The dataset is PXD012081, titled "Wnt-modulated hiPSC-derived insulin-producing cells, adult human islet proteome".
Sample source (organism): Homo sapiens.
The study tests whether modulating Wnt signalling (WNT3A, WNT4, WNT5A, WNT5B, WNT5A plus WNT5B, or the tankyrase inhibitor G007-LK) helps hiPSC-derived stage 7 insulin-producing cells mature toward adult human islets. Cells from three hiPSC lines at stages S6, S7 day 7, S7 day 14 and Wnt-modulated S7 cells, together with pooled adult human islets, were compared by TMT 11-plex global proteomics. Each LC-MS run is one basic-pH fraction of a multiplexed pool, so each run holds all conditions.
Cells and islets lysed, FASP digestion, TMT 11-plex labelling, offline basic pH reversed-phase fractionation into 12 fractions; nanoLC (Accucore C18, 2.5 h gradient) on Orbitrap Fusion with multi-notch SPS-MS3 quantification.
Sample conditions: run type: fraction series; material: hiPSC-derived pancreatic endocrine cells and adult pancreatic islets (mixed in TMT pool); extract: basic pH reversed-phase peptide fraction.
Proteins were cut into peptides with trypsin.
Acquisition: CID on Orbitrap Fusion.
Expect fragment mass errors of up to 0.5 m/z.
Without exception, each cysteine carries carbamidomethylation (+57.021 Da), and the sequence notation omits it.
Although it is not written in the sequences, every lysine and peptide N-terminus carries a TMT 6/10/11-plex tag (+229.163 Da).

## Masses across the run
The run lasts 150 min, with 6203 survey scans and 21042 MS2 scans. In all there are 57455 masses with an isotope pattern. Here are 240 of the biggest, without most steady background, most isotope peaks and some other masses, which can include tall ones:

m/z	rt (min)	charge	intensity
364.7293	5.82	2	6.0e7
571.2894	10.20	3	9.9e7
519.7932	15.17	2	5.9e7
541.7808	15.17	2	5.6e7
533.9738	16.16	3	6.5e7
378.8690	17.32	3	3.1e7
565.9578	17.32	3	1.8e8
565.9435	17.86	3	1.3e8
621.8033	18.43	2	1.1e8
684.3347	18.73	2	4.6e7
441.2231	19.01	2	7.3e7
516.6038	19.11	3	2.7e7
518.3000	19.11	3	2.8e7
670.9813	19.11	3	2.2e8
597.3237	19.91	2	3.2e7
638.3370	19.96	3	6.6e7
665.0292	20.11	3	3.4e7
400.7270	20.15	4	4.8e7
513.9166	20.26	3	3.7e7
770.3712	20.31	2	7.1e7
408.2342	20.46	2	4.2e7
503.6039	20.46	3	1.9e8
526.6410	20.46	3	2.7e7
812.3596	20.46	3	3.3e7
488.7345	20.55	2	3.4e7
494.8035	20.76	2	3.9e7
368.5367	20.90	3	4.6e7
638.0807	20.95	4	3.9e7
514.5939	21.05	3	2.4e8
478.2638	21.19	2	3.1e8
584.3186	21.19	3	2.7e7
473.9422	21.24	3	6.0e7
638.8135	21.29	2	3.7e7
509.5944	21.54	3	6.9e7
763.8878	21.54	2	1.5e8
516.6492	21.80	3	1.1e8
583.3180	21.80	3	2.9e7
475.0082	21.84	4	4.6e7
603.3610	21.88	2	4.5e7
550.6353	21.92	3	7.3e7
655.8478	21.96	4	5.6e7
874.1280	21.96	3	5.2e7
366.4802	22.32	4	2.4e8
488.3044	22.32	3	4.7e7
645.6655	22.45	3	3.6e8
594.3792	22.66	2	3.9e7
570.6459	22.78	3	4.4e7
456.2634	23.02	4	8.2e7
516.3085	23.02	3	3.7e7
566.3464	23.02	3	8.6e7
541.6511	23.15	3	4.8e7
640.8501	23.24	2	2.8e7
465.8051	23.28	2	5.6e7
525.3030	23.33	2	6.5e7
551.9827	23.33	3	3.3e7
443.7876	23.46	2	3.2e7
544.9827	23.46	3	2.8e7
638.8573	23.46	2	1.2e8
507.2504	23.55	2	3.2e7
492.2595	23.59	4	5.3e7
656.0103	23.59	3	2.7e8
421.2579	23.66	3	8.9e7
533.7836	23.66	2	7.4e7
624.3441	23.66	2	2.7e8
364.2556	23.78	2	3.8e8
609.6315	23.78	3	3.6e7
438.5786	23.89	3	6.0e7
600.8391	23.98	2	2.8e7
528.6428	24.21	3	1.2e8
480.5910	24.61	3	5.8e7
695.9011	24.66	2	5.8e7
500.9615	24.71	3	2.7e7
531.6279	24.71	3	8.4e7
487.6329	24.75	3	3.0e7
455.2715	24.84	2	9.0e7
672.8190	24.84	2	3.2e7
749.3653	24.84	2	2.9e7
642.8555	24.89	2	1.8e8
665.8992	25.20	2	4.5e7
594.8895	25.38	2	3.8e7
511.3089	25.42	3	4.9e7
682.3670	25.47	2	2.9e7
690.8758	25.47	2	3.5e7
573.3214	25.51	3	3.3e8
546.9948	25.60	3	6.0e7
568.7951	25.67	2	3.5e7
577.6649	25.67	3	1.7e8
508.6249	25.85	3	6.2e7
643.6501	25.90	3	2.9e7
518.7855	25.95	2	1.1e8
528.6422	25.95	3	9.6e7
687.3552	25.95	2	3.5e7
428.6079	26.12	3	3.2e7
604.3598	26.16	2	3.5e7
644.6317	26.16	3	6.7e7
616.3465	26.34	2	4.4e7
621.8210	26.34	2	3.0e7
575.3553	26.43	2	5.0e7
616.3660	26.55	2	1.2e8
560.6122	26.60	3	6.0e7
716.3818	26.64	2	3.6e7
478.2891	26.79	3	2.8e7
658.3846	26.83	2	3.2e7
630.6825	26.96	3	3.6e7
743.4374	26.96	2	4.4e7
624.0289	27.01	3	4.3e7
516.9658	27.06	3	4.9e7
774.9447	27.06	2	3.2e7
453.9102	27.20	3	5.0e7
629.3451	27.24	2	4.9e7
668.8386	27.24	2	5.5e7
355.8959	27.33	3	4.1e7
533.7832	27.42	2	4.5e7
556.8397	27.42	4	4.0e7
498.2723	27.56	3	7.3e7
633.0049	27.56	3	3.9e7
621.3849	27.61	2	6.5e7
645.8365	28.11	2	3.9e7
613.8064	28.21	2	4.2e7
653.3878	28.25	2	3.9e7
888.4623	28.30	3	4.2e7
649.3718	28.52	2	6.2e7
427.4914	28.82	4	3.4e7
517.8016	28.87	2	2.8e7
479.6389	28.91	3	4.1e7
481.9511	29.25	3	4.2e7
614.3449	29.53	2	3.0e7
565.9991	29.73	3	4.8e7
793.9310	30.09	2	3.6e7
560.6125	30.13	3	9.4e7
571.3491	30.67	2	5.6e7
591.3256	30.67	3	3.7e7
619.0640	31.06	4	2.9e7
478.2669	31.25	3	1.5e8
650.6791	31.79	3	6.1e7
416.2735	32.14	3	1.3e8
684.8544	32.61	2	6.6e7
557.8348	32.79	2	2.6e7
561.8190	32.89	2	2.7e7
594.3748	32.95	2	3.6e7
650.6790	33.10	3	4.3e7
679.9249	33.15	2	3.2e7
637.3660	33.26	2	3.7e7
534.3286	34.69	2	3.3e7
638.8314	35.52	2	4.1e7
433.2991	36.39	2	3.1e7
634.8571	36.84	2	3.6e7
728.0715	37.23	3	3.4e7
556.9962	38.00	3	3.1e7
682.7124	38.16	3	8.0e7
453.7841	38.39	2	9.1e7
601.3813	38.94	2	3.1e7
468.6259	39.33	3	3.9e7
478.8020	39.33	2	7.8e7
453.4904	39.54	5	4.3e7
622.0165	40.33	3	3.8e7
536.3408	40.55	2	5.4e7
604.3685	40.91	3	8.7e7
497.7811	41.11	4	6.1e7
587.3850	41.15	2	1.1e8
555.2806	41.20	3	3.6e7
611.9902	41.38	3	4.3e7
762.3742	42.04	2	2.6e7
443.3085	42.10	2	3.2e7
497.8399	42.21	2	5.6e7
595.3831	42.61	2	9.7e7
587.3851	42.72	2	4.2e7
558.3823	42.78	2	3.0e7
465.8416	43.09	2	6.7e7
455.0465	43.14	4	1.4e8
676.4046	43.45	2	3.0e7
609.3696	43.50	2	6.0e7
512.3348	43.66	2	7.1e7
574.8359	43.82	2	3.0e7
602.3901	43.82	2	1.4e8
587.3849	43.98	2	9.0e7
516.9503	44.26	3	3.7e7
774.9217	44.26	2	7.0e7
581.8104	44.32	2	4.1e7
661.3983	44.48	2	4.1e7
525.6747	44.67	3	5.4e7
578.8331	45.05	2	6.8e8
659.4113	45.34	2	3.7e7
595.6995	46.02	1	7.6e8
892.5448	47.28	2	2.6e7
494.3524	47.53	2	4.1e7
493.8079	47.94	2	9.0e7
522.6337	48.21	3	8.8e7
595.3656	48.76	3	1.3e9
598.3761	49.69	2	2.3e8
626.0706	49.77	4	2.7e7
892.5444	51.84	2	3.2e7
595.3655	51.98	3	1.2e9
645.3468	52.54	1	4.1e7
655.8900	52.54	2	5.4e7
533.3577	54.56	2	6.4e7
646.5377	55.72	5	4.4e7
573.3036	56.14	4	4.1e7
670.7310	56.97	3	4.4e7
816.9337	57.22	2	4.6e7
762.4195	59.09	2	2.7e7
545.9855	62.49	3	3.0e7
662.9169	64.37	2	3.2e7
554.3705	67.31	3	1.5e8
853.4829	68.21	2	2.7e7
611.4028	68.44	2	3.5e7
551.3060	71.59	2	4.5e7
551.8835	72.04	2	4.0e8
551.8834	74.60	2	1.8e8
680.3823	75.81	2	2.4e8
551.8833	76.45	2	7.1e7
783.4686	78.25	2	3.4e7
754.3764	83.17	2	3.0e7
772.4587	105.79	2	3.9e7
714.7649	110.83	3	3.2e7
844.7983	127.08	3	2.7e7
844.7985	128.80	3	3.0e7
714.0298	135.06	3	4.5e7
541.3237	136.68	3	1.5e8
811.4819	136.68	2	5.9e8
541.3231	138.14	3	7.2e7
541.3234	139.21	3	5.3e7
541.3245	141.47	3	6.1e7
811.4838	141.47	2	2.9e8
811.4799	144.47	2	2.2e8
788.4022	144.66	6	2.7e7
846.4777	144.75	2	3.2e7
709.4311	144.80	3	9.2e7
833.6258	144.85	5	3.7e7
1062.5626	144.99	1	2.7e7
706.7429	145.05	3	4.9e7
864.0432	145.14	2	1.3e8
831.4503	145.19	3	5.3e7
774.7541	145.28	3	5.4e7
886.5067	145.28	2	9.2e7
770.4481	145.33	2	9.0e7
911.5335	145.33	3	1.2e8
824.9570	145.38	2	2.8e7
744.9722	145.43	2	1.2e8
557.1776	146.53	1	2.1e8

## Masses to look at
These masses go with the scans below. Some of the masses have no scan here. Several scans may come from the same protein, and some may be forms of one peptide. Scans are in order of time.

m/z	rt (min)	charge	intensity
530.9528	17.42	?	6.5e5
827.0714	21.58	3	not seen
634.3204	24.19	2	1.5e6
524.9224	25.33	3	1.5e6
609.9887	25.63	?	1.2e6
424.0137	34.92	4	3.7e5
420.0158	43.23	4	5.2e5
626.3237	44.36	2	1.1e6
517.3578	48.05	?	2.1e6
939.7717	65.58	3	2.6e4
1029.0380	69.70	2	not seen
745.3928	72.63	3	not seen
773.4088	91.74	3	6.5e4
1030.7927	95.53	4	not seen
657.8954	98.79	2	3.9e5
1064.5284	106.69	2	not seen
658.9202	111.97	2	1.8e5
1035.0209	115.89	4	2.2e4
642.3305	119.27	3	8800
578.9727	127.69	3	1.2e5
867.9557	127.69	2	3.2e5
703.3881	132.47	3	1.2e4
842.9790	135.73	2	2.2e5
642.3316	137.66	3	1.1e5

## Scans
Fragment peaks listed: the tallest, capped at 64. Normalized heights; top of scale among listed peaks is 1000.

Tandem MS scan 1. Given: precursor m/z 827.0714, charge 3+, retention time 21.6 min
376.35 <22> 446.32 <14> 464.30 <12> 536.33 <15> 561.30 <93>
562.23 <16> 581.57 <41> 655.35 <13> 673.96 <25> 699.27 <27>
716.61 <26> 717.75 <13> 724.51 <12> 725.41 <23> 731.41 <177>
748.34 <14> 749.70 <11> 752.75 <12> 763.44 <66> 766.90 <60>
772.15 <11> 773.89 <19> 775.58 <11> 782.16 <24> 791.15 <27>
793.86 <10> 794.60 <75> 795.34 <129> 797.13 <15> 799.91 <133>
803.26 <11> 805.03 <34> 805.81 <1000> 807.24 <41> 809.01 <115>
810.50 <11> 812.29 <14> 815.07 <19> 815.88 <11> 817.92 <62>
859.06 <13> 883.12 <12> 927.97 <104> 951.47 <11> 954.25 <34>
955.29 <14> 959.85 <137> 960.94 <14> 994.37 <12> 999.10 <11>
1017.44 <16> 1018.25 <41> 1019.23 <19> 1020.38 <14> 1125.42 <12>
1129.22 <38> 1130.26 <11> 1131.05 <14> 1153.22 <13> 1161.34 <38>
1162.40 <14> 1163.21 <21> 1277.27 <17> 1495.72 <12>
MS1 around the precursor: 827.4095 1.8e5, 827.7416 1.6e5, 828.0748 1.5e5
Likeliest peptide: SEN[+0.9840]KNEGQDATM[+15.9949]YCK (confidence 95%)
Protein: Neuroplastin (NPTN, Q9Y639)
Interpreted peaks:
376.35	y1
561.30	b3
562.23	b3 13C
673.96	b8^2
699.27	y3
731.41	b9^2
766.90	b10^2
959.85	y12^2
1018.25	y6
1019.23	y6 13C
1161.34	b6
1162.40	b6 13C

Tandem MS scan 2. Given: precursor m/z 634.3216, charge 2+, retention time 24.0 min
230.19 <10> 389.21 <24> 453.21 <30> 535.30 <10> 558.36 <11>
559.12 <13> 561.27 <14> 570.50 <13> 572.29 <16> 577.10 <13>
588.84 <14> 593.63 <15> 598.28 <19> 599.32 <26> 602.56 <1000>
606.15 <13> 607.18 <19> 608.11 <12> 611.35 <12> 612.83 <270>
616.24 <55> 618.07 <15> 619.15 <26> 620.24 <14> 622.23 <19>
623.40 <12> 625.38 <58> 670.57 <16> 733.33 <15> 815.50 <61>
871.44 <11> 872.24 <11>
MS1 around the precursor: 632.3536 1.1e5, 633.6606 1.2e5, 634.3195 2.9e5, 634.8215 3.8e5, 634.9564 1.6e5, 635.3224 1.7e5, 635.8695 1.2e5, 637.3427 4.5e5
Likeliest peptide: ASALQDM[+15.9949]MR (confidence 50%); else ASALQDMM[+15.9949]R (confidence 40%)
Protein: Exportin-T (XPOT, O43592)
Interpreted peaks (best match):
453.21	y3
625.38	parent-H2O^2
815.50	b6

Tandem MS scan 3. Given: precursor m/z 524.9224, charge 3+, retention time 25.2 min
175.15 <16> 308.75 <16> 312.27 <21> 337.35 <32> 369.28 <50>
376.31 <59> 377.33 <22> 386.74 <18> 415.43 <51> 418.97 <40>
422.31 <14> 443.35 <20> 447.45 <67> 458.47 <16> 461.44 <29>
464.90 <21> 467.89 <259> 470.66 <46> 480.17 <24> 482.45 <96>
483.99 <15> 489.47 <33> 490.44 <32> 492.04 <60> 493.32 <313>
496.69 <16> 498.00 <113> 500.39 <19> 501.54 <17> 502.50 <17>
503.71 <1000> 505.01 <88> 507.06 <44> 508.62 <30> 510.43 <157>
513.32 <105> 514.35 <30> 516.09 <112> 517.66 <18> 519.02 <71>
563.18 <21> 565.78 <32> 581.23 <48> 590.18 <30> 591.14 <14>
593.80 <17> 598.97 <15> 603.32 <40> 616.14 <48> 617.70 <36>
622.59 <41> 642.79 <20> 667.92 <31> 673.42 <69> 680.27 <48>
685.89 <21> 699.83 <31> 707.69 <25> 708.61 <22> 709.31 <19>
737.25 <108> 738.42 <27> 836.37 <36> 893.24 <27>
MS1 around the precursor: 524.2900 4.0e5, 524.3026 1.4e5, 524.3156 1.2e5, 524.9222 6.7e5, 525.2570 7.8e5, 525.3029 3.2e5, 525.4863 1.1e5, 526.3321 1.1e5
Likeliest peptide: SYTVGVM[+15.9949]M[+15.9949]MHR (confidence 85%)
Protein: Serpin H1 (SERPINH1, P50454)
Interpreted peaks:
480.17	b2
563.18	b3-H2O
565.78	b8^2
581.23	b3
590.18	y4
591.14	y4 13C
680.27	b4
699.83	b10^2
737.25	y5 or b5
893.24	y7

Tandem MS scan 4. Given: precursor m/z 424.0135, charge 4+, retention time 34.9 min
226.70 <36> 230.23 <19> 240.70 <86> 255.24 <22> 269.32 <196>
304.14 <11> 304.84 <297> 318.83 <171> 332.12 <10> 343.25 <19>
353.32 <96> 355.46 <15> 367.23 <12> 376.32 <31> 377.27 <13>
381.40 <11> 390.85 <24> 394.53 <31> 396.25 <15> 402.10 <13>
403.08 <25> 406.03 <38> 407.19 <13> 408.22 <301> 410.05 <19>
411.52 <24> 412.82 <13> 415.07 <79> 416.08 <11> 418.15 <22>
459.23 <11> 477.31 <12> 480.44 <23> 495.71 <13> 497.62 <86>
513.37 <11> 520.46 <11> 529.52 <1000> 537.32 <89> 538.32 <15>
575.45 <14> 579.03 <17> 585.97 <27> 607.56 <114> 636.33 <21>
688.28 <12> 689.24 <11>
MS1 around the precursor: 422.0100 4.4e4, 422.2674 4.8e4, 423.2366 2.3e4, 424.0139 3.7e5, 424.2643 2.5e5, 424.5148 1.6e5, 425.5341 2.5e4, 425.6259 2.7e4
Likeliest peptide: LHGVPRPLAM[+15.9949]K (confidence 99%)
Protein: Transcription factor GATA-5 (GATA5, Q9BWX5) (or a close relative)
Interpreted peaks:
240.70	b2^2
269.32	b3^2
318.83	b4^2
353.32	y7^3
376.32	y1
480.44	b2
529.52	y7^2
537.32	b3
538.32	b3 13C
585.97	b9^2
607.56	y9^2
636.33	b4

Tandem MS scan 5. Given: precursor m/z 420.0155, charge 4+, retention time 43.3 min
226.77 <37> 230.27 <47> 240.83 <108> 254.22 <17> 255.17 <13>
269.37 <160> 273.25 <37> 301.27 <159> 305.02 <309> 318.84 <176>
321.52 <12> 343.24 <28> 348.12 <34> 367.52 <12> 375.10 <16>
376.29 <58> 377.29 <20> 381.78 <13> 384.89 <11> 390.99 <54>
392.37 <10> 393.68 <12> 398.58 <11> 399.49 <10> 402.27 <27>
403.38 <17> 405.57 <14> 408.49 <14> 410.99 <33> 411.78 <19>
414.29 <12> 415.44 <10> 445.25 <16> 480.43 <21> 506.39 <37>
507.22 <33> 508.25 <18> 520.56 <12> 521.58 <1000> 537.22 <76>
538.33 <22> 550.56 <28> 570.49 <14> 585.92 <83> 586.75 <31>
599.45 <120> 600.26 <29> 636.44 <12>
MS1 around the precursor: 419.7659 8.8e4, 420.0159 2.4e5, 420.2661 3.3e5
Relative to scan 4, the neutral mass is about 15.99 Da lighter. Recurring here: scan 4's b2, b2^2, b3, b3^2, b4^2, b9^2 and y1. Moved by the same mass, divided by the ion's charge: that scan's y7^2 to 521.58, y9^2 to 599.45.
Likeliest peptide: LHGVPRPLAMK (confidence 99%)
Protein: Transcription factor GATA-5 (GATA5, Q9BWX5) (or a close relative)
Interpreted peaks:
240.83	b2^2
269.37	b3^2
318.84	b4^2
343.24	b1
376.29	y1
377.29	y1 13C
480.43	b2
521.58	y7^2
537.22	b3
538.33	b3 13C
550.56	b8^2
585.92	b9^2
599.45	y9^2

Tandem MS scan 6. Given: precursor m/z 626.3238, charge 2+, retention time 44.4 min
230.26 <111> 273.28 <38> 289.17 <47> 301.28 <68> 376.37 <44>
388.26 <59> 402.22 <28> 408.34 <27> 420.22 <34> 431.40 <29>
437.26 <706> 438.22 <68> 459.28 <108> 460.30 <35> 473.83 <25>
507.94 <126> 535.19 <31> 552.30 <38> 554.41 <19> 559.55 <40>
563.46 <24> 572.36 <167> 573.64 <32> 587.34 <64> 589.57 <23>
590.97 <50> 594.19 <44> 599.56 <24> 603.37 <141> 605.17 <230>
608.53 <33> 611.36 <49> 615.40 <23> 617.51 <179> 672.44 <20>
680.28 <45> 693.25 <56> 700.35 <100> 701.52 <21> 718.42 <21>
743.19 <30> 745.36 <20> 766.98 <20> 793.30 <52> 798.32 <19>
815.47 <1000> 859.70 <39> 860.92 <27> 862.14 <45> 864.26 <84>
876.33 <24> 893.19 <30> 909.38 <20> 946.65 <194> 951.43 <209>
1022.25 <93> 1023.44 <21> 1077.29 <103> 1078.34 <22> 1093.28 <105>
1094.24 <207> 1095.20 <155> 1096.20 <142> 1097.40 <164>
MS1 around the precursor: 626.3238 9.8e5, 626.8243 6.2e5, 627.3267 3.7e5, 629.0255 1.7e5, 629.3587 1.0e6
Likeliest peptide: ASALQDMMR (confidence 99%)
Protein: Exportin-T (XPOT, O43592)
Interpreted peaks:
273.28	a1
289.17	y2-NH3
301.28	b1
388.26	b2
420.22	y3-NH3
431.40	a3
437.26	y3
438.22	y3 13C
459.28	b3
460.30	b3 13C
535.19	y4-NH3
552.30	y4
554.41	b4-H2O
572.36	b4
617.51	parent-H2O^2
680.28	y5
700.35	b5
701.52	b5 13C
793.30	y6
815.47	b6
864.26	y7
946.65	b7
951.43	y8
1077.29	b8
1078.34	b8 13C

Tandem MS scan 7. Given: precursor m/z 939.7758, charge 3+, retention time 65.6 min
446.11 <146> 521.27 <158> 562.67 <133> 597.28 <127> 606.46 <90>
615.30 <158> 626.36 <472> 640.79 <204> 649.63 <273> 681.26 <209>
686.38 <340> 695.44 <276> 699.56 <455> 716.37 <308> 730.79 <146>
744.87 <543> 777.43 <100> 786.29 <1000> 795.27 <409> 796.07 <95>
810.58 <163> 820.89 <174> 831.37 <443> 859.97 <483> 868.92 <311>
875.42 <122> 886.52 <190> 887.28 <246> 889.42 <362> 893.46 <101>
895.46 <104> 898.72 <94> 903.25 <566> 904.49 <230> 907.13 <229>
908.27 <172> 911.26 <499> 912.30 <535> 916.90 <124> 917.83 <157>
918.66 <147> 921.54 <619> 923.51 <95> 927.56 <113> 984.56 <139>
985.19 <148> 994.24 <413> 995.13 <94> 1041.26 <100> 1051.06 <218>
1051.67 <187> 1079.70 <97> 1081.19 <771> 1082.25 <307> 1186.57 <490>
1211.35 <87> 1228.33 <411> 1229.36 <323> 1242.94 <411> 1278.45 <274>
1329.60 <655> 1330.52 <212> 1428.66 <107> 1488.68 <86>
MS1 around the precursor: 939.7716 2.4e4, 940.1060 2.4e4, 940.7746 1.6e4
Likeliest peptide: QAHDSGTDTSCVTFSYDGNVLASR (confidence 90%)
Protein: WD repeat-containing protein 70 (WDR70, Q9NW82)
Interpreted peaks:
446.11	y4
521.27	b8^2
615.30	b10^2
681.26	b4
695.44	b11^2
716.37	y7
744.87	b12^2
795.27	b13^2 or y14^2
820.89	y23^3
831.37	y8
868.92	b14^2
903.25	b15-H2O^2
912.30	b15^2
994.24	y9
995.13	y9 13C
1041.26	b8
1051.67	b17^2
1079.70	b18^2
1081.19	y10
1082.25	y10 13C
1186.57	b20^2
1211.35	b10-H2O or y11-NH3
1228.33	y11
1242.94	b21^2
1278.45	b22^2
1329.60	y12
1330.52	y12 13C
1428.66	y13
1488.68	b12

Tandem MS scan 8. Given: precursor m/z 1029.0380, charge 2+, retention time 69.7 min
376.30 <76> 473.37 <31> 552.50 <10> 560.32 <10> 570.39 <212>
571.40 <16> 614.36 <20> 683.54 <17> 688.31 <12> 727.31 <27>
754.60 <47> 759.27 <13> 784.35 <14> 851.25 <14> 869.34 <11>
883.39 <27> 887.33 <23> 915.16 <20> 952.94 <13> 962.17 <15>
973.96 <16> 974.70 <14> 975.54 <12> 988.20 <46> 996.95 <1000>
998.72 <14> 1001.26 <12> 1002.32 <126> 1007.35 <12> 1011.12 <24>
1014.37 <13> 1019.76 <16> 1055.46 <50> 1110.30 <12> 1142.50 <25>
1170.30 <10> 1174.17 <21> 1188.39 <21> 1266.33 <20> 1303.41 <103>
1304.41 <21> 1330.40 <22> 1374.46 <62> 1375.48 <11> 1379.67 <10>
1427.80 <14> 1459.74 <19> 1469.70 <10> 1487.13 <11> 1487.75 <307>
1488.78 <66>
Likeliest peptide: SGGEQAQDWDALPPK (confidence 99%)
Protein: Ribosomal RNA small subunit methyltransferase NEP1 (EMG1, Q92979)
Interpreted peaks:
376.30	y1
473.37	y2
570.39	y3
571.40	y3 13C
754.60	y5
887.33	b7
1002.32	b8
1055.46	y7
1188.39	b9
1303.41	b10
1304.41	b10 13C
1374.46	b11
1375.48	b11 13C
1487.75	b12
1488.78	b12 13C

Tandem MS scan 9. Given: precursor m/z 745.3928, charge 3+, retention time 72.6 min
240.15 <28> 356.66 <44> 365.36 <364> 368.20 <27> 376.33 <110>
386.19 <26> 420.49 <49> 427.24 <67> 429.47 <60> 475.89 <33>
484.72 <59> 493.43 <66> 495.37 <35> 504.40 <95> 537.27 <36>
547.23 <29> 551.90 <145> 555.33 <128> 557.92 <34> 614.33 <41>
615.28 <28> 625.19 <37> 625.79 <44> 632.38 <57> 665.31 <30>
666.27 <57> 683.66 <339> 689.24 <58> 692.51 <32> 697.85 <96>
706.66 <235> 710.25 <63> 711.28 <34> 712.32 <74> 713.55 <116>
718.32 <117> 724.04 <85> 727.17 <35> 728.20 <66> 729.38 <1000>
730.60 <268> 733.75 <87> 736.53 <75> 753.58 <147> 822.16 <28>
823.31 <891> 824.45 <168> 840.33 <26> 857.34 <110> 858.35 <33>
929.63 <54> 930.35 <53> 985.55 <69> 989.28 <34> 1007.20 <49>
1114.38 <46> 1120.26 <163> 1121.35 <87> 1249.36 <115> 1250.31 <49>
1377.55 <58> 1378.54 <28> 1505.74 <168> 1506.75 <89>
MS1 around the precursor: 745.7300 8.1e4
Likeliest peptide: SDDYLPSIEQQPQQK (confidence 99%)
Protein: Chromodomain-helicase-DNA-binding protein 7 (CHD7, Q9P2D1)
Interpreted peaks:
365.36	y4^2
376.33	y1
493.43	y6^2
495.37	b7-H2O^2
504.40	y2 or b7^2
547.23	b3
551.90	b8-H2O^2
557.92	y7^2
625.19	b9^2
632.38	y3
689.24	b10^2
697.85	y10-NH3^2 or y10-H2O^2
706.66	y10^2
710.25	b4
712.32	y4-NH3
729.38	y4
753.58	b11^2
823.31	b5
824.45	b5 13C
840.33	y5-NH3
857.34	y5
858.35	y5 13C
985.55	y6
1114.38	y7
1120.26	b8
1121.35	b8 13C
1249.36	b9
1250.31	b9 13C
1377.55	b10
1378.54	b10 13C
1505.74	b11
1506.75	b11 13C

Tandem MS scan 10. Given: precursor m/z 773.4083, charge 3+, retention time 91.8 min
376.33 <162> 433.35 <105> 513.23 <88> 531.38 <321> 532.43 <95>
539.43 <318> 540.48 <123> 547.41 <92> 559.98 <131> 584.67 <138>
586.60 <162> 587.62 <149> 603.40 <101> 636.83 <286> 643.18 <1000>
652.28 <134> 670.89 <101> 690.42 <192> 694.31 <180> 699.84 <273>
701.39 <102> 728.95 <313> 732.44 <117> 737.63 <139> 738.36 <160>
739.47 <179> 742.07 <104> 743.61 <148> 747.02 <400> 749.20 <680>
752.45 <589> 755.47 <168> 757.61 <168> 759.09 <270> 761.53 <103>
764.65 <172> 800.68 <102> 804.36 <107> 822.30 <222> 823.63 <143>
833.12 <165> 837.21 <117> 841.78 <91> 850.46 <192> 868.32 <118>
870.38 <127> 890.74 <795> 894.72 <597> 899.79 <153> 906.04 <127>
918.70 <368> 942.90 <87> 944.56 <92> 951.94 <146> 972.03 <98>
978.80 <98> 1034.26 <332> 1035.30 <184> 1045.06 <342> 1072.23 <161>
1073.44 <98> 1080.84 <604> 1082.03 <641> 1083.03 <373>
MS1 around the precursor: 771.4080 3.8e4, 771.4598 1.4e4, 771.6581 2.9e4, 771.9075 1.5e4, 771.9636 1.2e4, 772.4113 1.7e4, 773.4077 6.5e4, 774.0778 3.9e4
Likeliest peptide: WDYQPDICKDYK (confidence 99%)
Protein: E3 ubiquitin-protein ligase RNF113A (RNF113A, O15541) (or a close relative)
Interpreted peaks:
376.33	y1
513.23	b2-H2O
531.38	b2
532.43	b2 13C
539.43	y2
540.48	y2 13C
643.18	y6^2
694.31	b3
749.20	y8^2
822.30	b4
833.12	b9^2
890.74	b10^2
894.72	y10^2
951.94	y11^2
972.03	b11^2
1034.26	b6
1035.30	b6 13C

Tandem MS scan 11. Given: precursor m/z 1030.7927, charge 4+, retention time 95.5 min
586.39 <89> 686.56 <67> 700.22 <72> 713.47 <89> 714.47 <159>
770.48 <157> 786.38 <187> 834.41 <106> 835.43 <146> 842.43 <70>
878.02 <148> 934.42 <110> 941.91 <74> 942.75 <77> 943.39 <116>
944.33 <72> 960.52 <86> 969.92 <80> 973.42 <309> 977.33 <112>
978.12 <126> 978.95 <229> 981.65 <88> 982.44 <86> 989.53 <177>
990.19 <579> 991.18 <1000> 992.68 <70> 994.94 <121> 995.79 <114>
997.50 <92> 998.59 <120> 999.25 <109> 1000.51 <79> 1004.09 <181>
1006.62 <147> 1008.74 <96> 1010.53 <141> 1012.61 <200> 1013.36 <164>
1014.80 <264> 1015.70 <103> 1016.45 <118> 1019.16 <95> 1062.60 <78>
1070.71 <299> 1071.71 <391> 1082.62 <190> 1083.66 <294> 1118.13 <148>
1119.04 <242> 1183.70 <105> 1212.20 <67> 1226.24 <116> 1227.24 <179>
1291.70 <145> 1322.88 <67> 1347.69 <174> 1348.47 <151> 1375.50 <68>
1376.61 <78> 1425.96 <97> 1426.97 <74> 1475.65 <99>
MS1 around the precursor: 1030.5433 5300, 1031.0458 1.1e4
Likeliest peptide: VM[+15.9949]SNLVEHNGVLESEAGQPQALGSSGTCSSLKK via the M+2 peak (confidence 80%); else VM[+15.9949]SNLVEHN[+0.9840]GVLESEAGQPQALGSSGTCSSLKK via the M+1 peak (confidence 5%)
Protein: Ribosomal RNA processing protein 1 homolog B (RRP1B, Q14684)
Interpreted peaks (best match):
713.47	b11^2 or y9^2
834.41	b13^2
942.75	b15^2
978.12	b16^2
990.19	y15^2
997.50	b17-H2O^2
1000.51	b7-H2O
1006.62	b17^2
1070.71	b18^2
1082.62	y17^2
1118.13	y18^2
1119.04	b19^2
1226.24	y20^2

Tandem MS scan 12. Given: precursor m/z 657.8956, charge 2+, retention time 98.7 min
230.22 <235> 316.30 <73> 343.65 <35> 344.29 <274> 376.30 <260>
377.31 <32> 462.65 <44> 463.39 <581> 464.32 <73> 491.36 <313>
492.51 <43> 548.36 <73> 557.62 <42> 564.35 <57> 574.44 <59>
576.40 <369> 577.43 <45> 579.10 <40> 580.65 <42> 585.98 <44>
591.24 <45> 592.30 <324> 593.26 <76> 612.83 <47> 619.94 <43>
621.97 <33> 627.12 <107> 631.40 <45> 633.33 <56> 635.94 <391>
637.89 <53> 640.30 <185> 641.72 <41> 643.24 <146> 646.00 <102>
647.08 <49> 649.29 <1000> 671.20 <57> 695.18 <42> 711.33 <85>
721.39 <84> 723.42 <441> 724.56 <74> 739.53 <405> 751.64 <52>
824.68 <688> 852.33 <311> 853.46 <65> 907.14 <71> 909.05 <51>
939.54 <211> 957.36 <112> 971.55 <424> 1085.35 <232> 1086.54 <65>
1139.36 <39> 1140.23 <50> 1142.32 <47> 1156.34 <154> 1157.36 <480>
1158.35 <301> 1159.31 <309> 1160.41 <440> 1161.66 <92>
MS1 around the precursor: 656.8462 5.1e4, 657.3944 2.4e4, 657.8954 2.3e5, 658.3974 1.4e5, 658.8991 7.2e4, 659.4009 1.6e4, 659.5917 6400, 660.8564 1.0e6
Likeliest peptide: NFTFLSK (confidence 99%)
Protein: Chromodomain-helicase-DNA-binding protein 7 (CHD7, Q9P2D1)
Interpreted peaks:
316.30	a1
344.29	b1
376.30	y1
377.31	y1 13C
463.39	y2 or a2
491.36	b2
492.51	b2 13C
564.35	a3
574.44	b3-H2O
576.40	y3
577.43	y3 13C
592.30	b3
593.26	b3 13C
649.29	parent-H2O^2
711.33	a4
721.39	b4-H2O
723.42	y4
724.56	y4 13C
739.53	b4
824.68	y5
852.33	b5
853.46	b5 13C
939.54	b6
971.55	y6

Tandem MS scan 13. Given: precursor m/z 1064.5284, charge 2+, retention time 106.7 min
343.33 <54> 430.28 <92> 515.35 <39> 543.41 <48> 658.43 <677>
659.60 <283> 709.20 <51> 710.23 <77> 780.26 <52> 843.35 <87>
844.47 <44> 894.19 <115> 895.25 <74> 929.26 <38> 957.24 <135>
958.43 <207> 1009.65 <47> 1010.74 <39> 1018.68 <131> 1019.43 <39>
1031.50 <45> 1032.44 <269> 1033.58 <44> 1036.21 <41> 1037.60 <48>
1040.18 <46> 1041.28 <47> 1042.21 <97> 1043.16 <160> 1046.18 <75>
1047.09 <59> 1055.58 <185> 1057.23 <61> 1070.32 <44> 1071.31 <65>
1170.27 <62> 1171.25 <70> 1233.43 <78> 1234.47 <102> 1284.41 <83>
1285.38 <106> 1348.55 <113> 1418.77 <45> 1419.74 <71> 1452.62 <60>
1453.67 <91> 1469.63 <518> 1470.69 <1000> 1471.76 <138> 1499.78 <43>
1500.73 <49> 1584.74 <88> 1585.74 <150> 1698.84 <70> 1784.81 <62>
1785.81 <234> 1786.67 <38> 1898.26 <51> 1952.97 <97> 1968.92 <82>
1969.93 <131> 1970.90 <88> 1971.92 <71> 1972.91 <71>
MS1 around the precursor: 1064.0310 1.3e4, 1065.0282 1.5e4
Likeliest peptide: LSLDGQN[+0.9840]IYNACCTLR (confidence 50%); else LSLDGQ[+0.9840]NIYNACCTLR (confidence 30%)
Protein: Polypyrimidine tract-binding protein 1 (PTBP1, P26599), if the peptide is right
Interpreted peaks (best match):
343.33	b1
430.28	b2
515.35	a3
543.41	b3
658.43	b4
659.60	b4 13C
709.20	y5
780.26	y6
843.35	b6
844.47	b6 13C
894.19	y7
895.25	y7 13C
958.43	b7
1055.58	parent-H2O^2
1057.23	y8
1234.47	b9
1285.38	y10
1348.55	b10
1419.74	b11
1452.62	y12-H2O
1453.67	y12-NH3
1470.69	y12
1471.76	y12 13C
1585.74	y13
1698.84	y14
1785.81	y15
1786.67	y15 13C

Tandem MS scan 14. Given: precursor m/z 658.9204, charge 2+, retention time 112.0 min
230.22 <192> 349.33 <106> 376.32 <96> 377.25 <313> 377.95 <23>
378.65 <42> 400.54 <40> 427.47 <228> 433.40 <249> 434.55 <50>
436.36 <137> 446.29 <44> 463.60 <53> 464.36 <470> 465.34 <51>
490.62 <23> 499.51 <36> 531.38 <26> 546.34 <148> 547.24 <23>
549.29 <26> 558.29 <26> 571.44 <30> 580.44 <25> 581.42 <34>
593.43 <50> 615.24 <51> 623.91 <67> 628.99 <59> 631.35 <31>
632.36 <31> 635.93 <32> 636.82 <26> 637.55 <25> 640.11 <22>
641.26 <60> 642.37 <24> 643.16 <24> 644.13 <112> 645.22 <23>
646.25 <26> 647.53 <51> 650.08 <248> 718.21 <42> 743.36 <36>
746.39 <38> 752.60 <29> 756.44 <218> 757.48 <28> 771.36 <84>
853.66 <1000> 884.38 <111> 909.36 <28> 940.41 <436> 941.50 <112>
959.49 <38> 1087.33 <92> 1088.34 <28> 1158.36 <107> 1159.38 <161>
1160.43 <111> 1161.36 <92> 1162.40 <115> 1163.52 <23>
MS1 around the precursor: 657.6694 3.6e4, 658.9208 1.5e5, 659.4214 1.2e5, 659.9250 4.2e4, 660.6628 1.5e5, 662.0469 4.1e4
Likeliest peptide: FSPPLLGK (confidence 99%)
Protein: Cytochrome P450 4X1 (CYP4X1, Q8N118)
Interpreted peaks:
349.33	a1
376.32	y1
377.25	b1
427.47	y6^2
433.40	y2
434.55	y2 13C
436.36	a2
446.29	b2-H2O
464.36	b2
465.34	b2 13C
546.34	y3
547.24	y3 13C
650.08	parent-H2O^2
756.44	y5
757.48	y5 13C
771.36	b5
853.66	y6
884.38	b6
940.41	y7

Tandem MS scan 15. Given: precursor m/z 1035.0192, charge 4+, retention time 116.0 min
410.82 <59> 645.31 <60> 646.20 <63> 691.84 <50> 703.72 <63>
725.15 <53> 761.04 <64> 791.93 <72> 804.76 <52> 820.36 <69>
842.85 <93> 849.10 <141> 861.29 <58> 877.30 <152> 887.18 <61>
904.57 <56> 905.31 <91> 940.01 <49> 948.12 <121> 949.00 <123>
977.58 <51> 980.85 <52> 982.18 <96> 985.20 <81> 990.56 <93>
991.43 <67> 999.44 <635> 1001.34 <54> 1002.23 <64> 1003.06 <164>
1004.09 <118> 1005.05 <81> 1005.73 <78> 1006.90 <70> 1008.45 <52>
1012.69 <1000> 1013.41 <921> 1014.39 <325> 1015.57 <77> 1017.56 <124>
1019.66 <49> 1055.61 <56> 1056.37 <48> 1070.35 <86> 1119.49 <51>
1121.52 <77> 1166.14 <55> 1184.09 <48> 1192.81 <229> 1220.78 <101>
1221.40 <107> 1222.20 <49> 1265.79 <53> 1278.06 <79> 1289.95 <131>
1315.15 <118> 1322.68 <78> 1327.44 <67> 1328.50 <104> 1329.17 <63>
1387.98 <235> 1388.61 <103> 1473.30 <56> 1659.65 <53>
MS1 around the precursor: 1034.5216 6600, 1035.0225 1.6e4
Likeliest peptide: RGSDELFSTCVTNGPFIMSSNSASAANGNDSKK (confidence 99%)
Protein: Polypyrimidine tract-binding protein 1 (PTBP1, P26599)
Interpreted peaks:
410.82	y3^2
645.31	b4
691.84	b10^2
761.04	y11^2
791.93	b12^2
849.10	b13^2
877.30	b14^2
905.31	y14^2
990.56	b16-H2O^2
999.44	b16^2
1017.56	b7-NH3
1070.35	y17^2
1192.81	y19^2
1220.78	y7
1221.40	y20^2
1265.79	b21^2
1278.06	y21^2
1328.50	y22^2
1387.98	b24^2

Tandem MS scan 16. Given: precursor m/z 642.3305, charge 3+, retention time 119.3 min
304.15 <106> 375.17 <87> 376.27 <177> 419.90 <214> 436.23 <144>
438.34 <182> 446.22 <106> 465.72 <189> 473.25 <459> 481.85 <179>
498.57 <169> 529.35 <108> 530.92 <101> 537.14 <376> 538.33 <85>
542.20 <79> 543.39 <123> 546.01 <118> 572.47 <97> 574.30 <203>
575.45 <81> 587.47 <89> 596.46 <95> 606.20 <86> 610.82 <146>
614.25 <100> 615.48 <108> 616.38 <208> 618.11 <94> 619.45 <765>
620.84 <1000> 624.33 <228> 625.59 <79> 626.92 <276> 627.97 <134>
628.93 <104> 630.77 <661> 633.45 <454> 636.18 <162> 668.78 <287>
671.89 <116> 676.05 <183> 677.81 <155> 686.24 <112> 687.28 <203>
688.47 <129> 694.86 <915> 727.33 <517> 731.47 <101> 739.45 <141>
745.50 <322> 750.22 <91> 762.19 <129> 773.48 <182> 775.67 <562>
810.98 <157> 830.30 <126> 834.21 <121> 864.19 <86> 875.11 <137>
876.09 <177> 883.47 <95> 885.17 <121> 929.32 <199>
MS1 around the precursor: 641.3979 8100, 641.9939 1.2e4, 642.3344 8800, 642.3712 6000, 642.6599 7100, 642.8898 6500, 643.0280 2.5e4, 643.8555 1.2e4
Likeliest peptide: QM[+15.9949]EQISQFLQAAER via the M+1 peak (confidence 90%); else AATDFVQEM[+15.9949]RAVGER (confidence 5%)
Protein: Transgelin-2 (TAGLN2, P37802)
Interpreted peaks (best match):
304.15	y2
375.17	y3
446.22	y4
481.85	y8^2 or b6^2
546.01	b7^2
574.30	y5
575.45	y5 13C
619.45	b8^2
636.18	parent-H2O^3
676.05	b9^2
687.28	y6
775.67	b11^2
810.98	b12^2

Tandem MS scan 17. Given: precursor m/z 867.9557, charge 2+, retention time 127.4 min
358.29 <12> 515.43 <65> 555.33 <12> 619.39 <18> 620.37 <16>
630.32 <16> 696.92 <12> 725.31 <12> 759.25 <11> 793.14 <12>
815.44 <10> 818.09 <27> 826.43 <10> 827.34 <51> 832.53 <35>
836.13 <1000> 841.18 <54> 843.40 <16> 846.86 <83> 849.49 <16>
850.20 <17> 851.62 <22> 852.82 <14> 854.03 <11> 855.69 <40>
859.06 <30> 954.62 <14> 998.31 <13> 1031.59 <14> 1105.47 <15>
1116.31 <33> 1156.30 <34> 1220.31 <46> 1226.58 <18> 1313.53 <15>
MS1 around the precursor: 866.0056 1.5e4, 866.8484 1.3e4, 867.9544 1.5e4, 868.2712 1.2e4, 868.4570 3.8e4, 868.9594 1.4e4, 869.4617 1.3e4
Likeliest peptide: QM[+15.9949]NPFIEDILNR (confidence 90%)
Protein: Exportin-T (XPOT, O43592)
Interpreted peaks:
515.43	y4
859.06	parent-H2O^2
1116.31	y9
1220.31	b8

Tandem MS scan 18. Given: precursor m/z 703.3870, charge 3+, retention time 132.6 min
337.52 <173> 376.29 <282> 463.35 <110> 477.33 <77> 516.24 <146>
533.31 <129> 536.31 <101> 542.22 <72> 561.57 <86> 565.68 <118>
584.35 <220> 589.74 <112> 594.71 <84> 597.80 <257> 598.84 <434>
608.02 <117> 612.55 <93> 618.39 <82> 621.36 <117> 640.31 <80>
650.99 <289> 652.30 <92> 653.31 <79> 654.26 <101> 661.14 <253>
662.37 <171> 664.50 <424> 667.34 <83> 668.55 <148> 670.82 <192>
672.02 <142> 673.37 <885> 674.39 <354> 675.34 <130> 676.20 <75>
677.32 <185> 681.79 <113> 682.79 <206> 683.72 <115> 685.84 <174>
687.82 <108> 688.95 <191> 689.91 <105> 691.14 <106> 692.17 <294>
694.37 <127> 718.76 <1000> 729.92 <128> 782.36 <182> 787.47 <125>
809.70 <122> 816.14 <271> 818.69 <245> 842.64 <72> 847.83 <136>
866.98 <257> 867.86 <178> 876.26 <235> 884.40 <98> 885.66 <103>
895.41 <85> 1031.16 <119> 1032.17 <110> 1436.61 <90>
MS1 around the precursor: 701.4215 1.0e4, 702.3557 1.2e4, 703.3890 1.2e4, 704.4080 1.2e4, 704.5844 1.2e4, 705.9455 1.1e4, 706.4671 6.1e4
Likeliest peptide: LADMNQEYQLPLSK (confidence 90%)
Protein: Probable ATP-dependent RNA helicase DDX60 (DDX60, Q8IY21)
Interpreted peaks:
337.52	y4^2
376.29	y1
463.35	y2
516.24	b7^2
597.80	b8^2
673.37	y4
674.39	y4 13C
718.76	b10^2
847.83	y12^2
866.98	b13^2
884.40	b6-H2O

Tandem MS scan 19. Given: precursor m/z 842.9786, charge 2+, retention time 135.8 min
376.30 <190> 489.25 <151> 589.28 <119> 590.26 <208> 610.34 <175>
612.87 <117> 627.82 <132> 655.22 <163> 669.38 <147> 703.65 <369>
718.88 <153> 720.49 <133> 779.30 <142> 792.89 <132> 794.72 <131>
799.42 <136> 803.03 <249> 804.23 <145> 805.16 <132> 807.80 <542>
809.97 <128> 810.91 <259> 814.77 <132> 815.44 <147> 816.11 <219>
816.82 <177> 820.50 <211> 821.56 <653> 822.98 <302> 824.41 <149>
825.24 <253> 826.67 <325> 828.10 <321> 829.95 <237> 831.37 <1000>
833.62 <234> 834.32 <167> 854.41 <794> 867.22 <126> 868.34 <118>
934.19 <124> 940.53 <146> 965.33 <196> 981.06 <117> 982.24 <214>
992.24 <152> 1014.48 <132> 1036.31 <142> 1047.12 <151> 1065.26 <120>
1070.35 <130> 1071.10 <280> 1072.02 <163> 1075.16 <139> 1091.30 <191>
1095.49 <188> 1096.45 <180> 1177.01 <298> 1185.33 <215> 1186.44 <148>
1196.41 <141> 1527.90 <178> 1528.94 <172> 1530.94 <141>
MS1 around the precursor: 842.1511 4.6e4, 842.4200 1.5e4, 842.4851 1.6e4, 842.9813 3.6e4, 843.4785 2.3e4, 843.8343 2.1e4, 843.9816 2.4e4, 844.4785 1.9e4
Likeliest peptide: GAMTLQPFSFK (confidence 99%)
Protein: Leucine-rich repeat LGI family member 2 (LGI2, Q8N0V4)
Interpreted peaks:
376.30	y1
489.25	b3
590.26	b4
610.34	y3
831.37	b6
854.41	y5
1095.49	y7

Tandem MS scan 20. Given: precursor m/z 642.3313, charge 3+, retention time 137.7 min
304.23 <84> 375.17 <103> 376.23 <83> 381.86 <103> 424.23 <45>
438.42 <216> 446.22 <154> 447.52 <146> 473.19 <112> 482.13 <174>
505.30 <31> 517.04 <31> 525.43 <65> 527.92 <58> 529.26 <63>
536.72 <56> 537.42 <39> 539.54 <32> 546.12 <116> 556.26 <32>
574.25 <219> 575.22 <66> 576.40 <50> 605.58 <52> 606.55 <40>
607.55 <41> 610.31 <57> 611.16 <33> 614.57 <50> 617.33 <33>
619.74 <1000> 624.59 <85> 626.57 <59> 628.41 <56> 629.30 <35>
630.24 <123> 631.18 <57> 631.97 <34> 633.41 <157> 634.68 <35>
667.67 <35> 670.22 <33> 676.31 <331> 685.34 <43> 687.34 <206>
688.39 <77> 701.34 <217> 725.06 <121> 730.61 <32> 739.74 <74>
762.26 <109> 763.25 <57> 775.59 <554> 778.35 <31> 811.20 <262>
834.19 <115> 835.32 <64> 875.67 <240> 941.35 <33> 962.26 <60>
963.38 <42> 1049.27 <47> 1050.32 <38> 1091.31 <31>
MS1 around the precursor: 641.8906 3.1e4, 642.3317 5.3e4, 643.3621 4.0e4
Likeliest peptide: QM[+15.9949]EQISQFLQAAER via the M+1 peak (confidence 90%); else AATDFVQEM[+15.9949]RAVGER (confidence 5%)
Protein: Transgelin-2 (TAGLN2, P37802)
Interpreted peaks (best match):
304.23	y2
375.17	y3
381.86	b4^2
438.42	b5^2
446.22	y4
505.30	b2
525.43	y9^2
546.12	b7^2
556.26	y5-H2O
574.25	y5
575.22	y5 13C
610.31	b8-H2O^2
619.74	b8^2
676.31	b9^2
687.34	y6
688.39	y6 13C
701.34	y12-H2O^2
762.26	b4
763.25	b4 13C
775.59	b11^2
811.20	b12^2
875.67	b13^2

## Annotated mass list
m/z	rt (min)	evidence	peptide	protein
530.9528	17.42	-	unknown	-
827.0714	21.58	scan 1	SEN[+0.9840]KNEGQDATM[+15.9949]YCK	NPTN
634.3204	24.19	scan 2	ASALQDM[+15.9949]MR (site uncertain)	XPOT
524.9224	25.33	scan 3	SYTVGVM[+15.9949]M[+15.9949]MHR	SERPINH1
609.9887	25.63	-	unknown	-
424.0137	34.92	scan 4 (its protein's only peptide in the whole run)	LHGVPRPLAM[+15.9949]K	GATA5 (or a close relative) (rests on one peptide)
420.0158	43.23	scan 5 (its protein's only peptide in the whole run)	LHGVPRPLAMK	GATA5 (or a close relative) (rests on one peptide)
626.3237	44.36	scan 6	ASALQDMMR	XPOT
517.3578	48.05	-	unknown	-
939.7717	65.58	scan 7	QAHDSGTDTSCVTFSYDGNVLASR	WDR70
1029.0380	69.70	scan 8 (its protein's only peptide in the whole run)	SGGEQAQDWDALPPK	EMG1 (rests on one peptide)
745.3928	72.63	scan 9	SDDYLPSIEQQPQQK	CHD7
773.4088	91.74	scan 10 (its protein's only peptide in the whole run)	WDYQPDICKDYK	RNF113A (or a close relative) (rests on one peptide)
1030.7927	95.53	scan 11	VM[+15.9949]SNLVEHNGVLESEAGQPQALGSSGTCSSLKK via the M+2 peak (uncertain)	RRP1B
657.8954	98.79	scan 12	NFTFLSK	CHD7
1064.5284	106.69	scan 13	LSLDGQN[+0.9840]IYNACCTLR (only a guess)	PTBP1, if the peptide is right
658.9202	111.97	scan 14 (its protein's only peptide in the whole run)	FSPPLLGK	CYP4X1 (rests on one peptide)
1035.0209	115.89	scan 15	RGSDELFSTCVTNGPFIMSSNSASAANGNDSKK	PTBP1
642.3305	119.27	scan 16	QM[+15.9949]EQISQFLQAAER via the M+1 peak	TAGLN2
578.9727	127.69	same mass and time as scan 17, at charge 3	QM[+15.9949]NPFIEDILNR	XPOT
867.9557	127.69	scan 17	QM[+15.9949]NPFIEDILNR	XPOT
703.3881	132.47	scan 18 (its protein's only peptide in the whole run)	LADMNQEYQLPLSK	DDX60 (rests on one peptide)
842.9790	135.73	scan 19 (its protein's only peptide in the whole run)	GAMTLQPFSFK	LGI2 (rests on one peptide)
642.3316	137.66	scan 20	QM[+15.9949]EQISQFLQAAER via the M+1 peak	TAGLN2

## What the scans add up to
- Scans 2, 6 and 17: 2 peptides of Exportin-T (XPOT, O43592). These scans cover residues 475-483 and 558-569 of its 962 residues.
- Scans 9 and 12: 2 peptides of Chromodomain-helicase-DNA-binding protein 7 (CHD7, Q9P2D1). These scans cover residues 583-597 and 1225-1231 of its 2997 residues.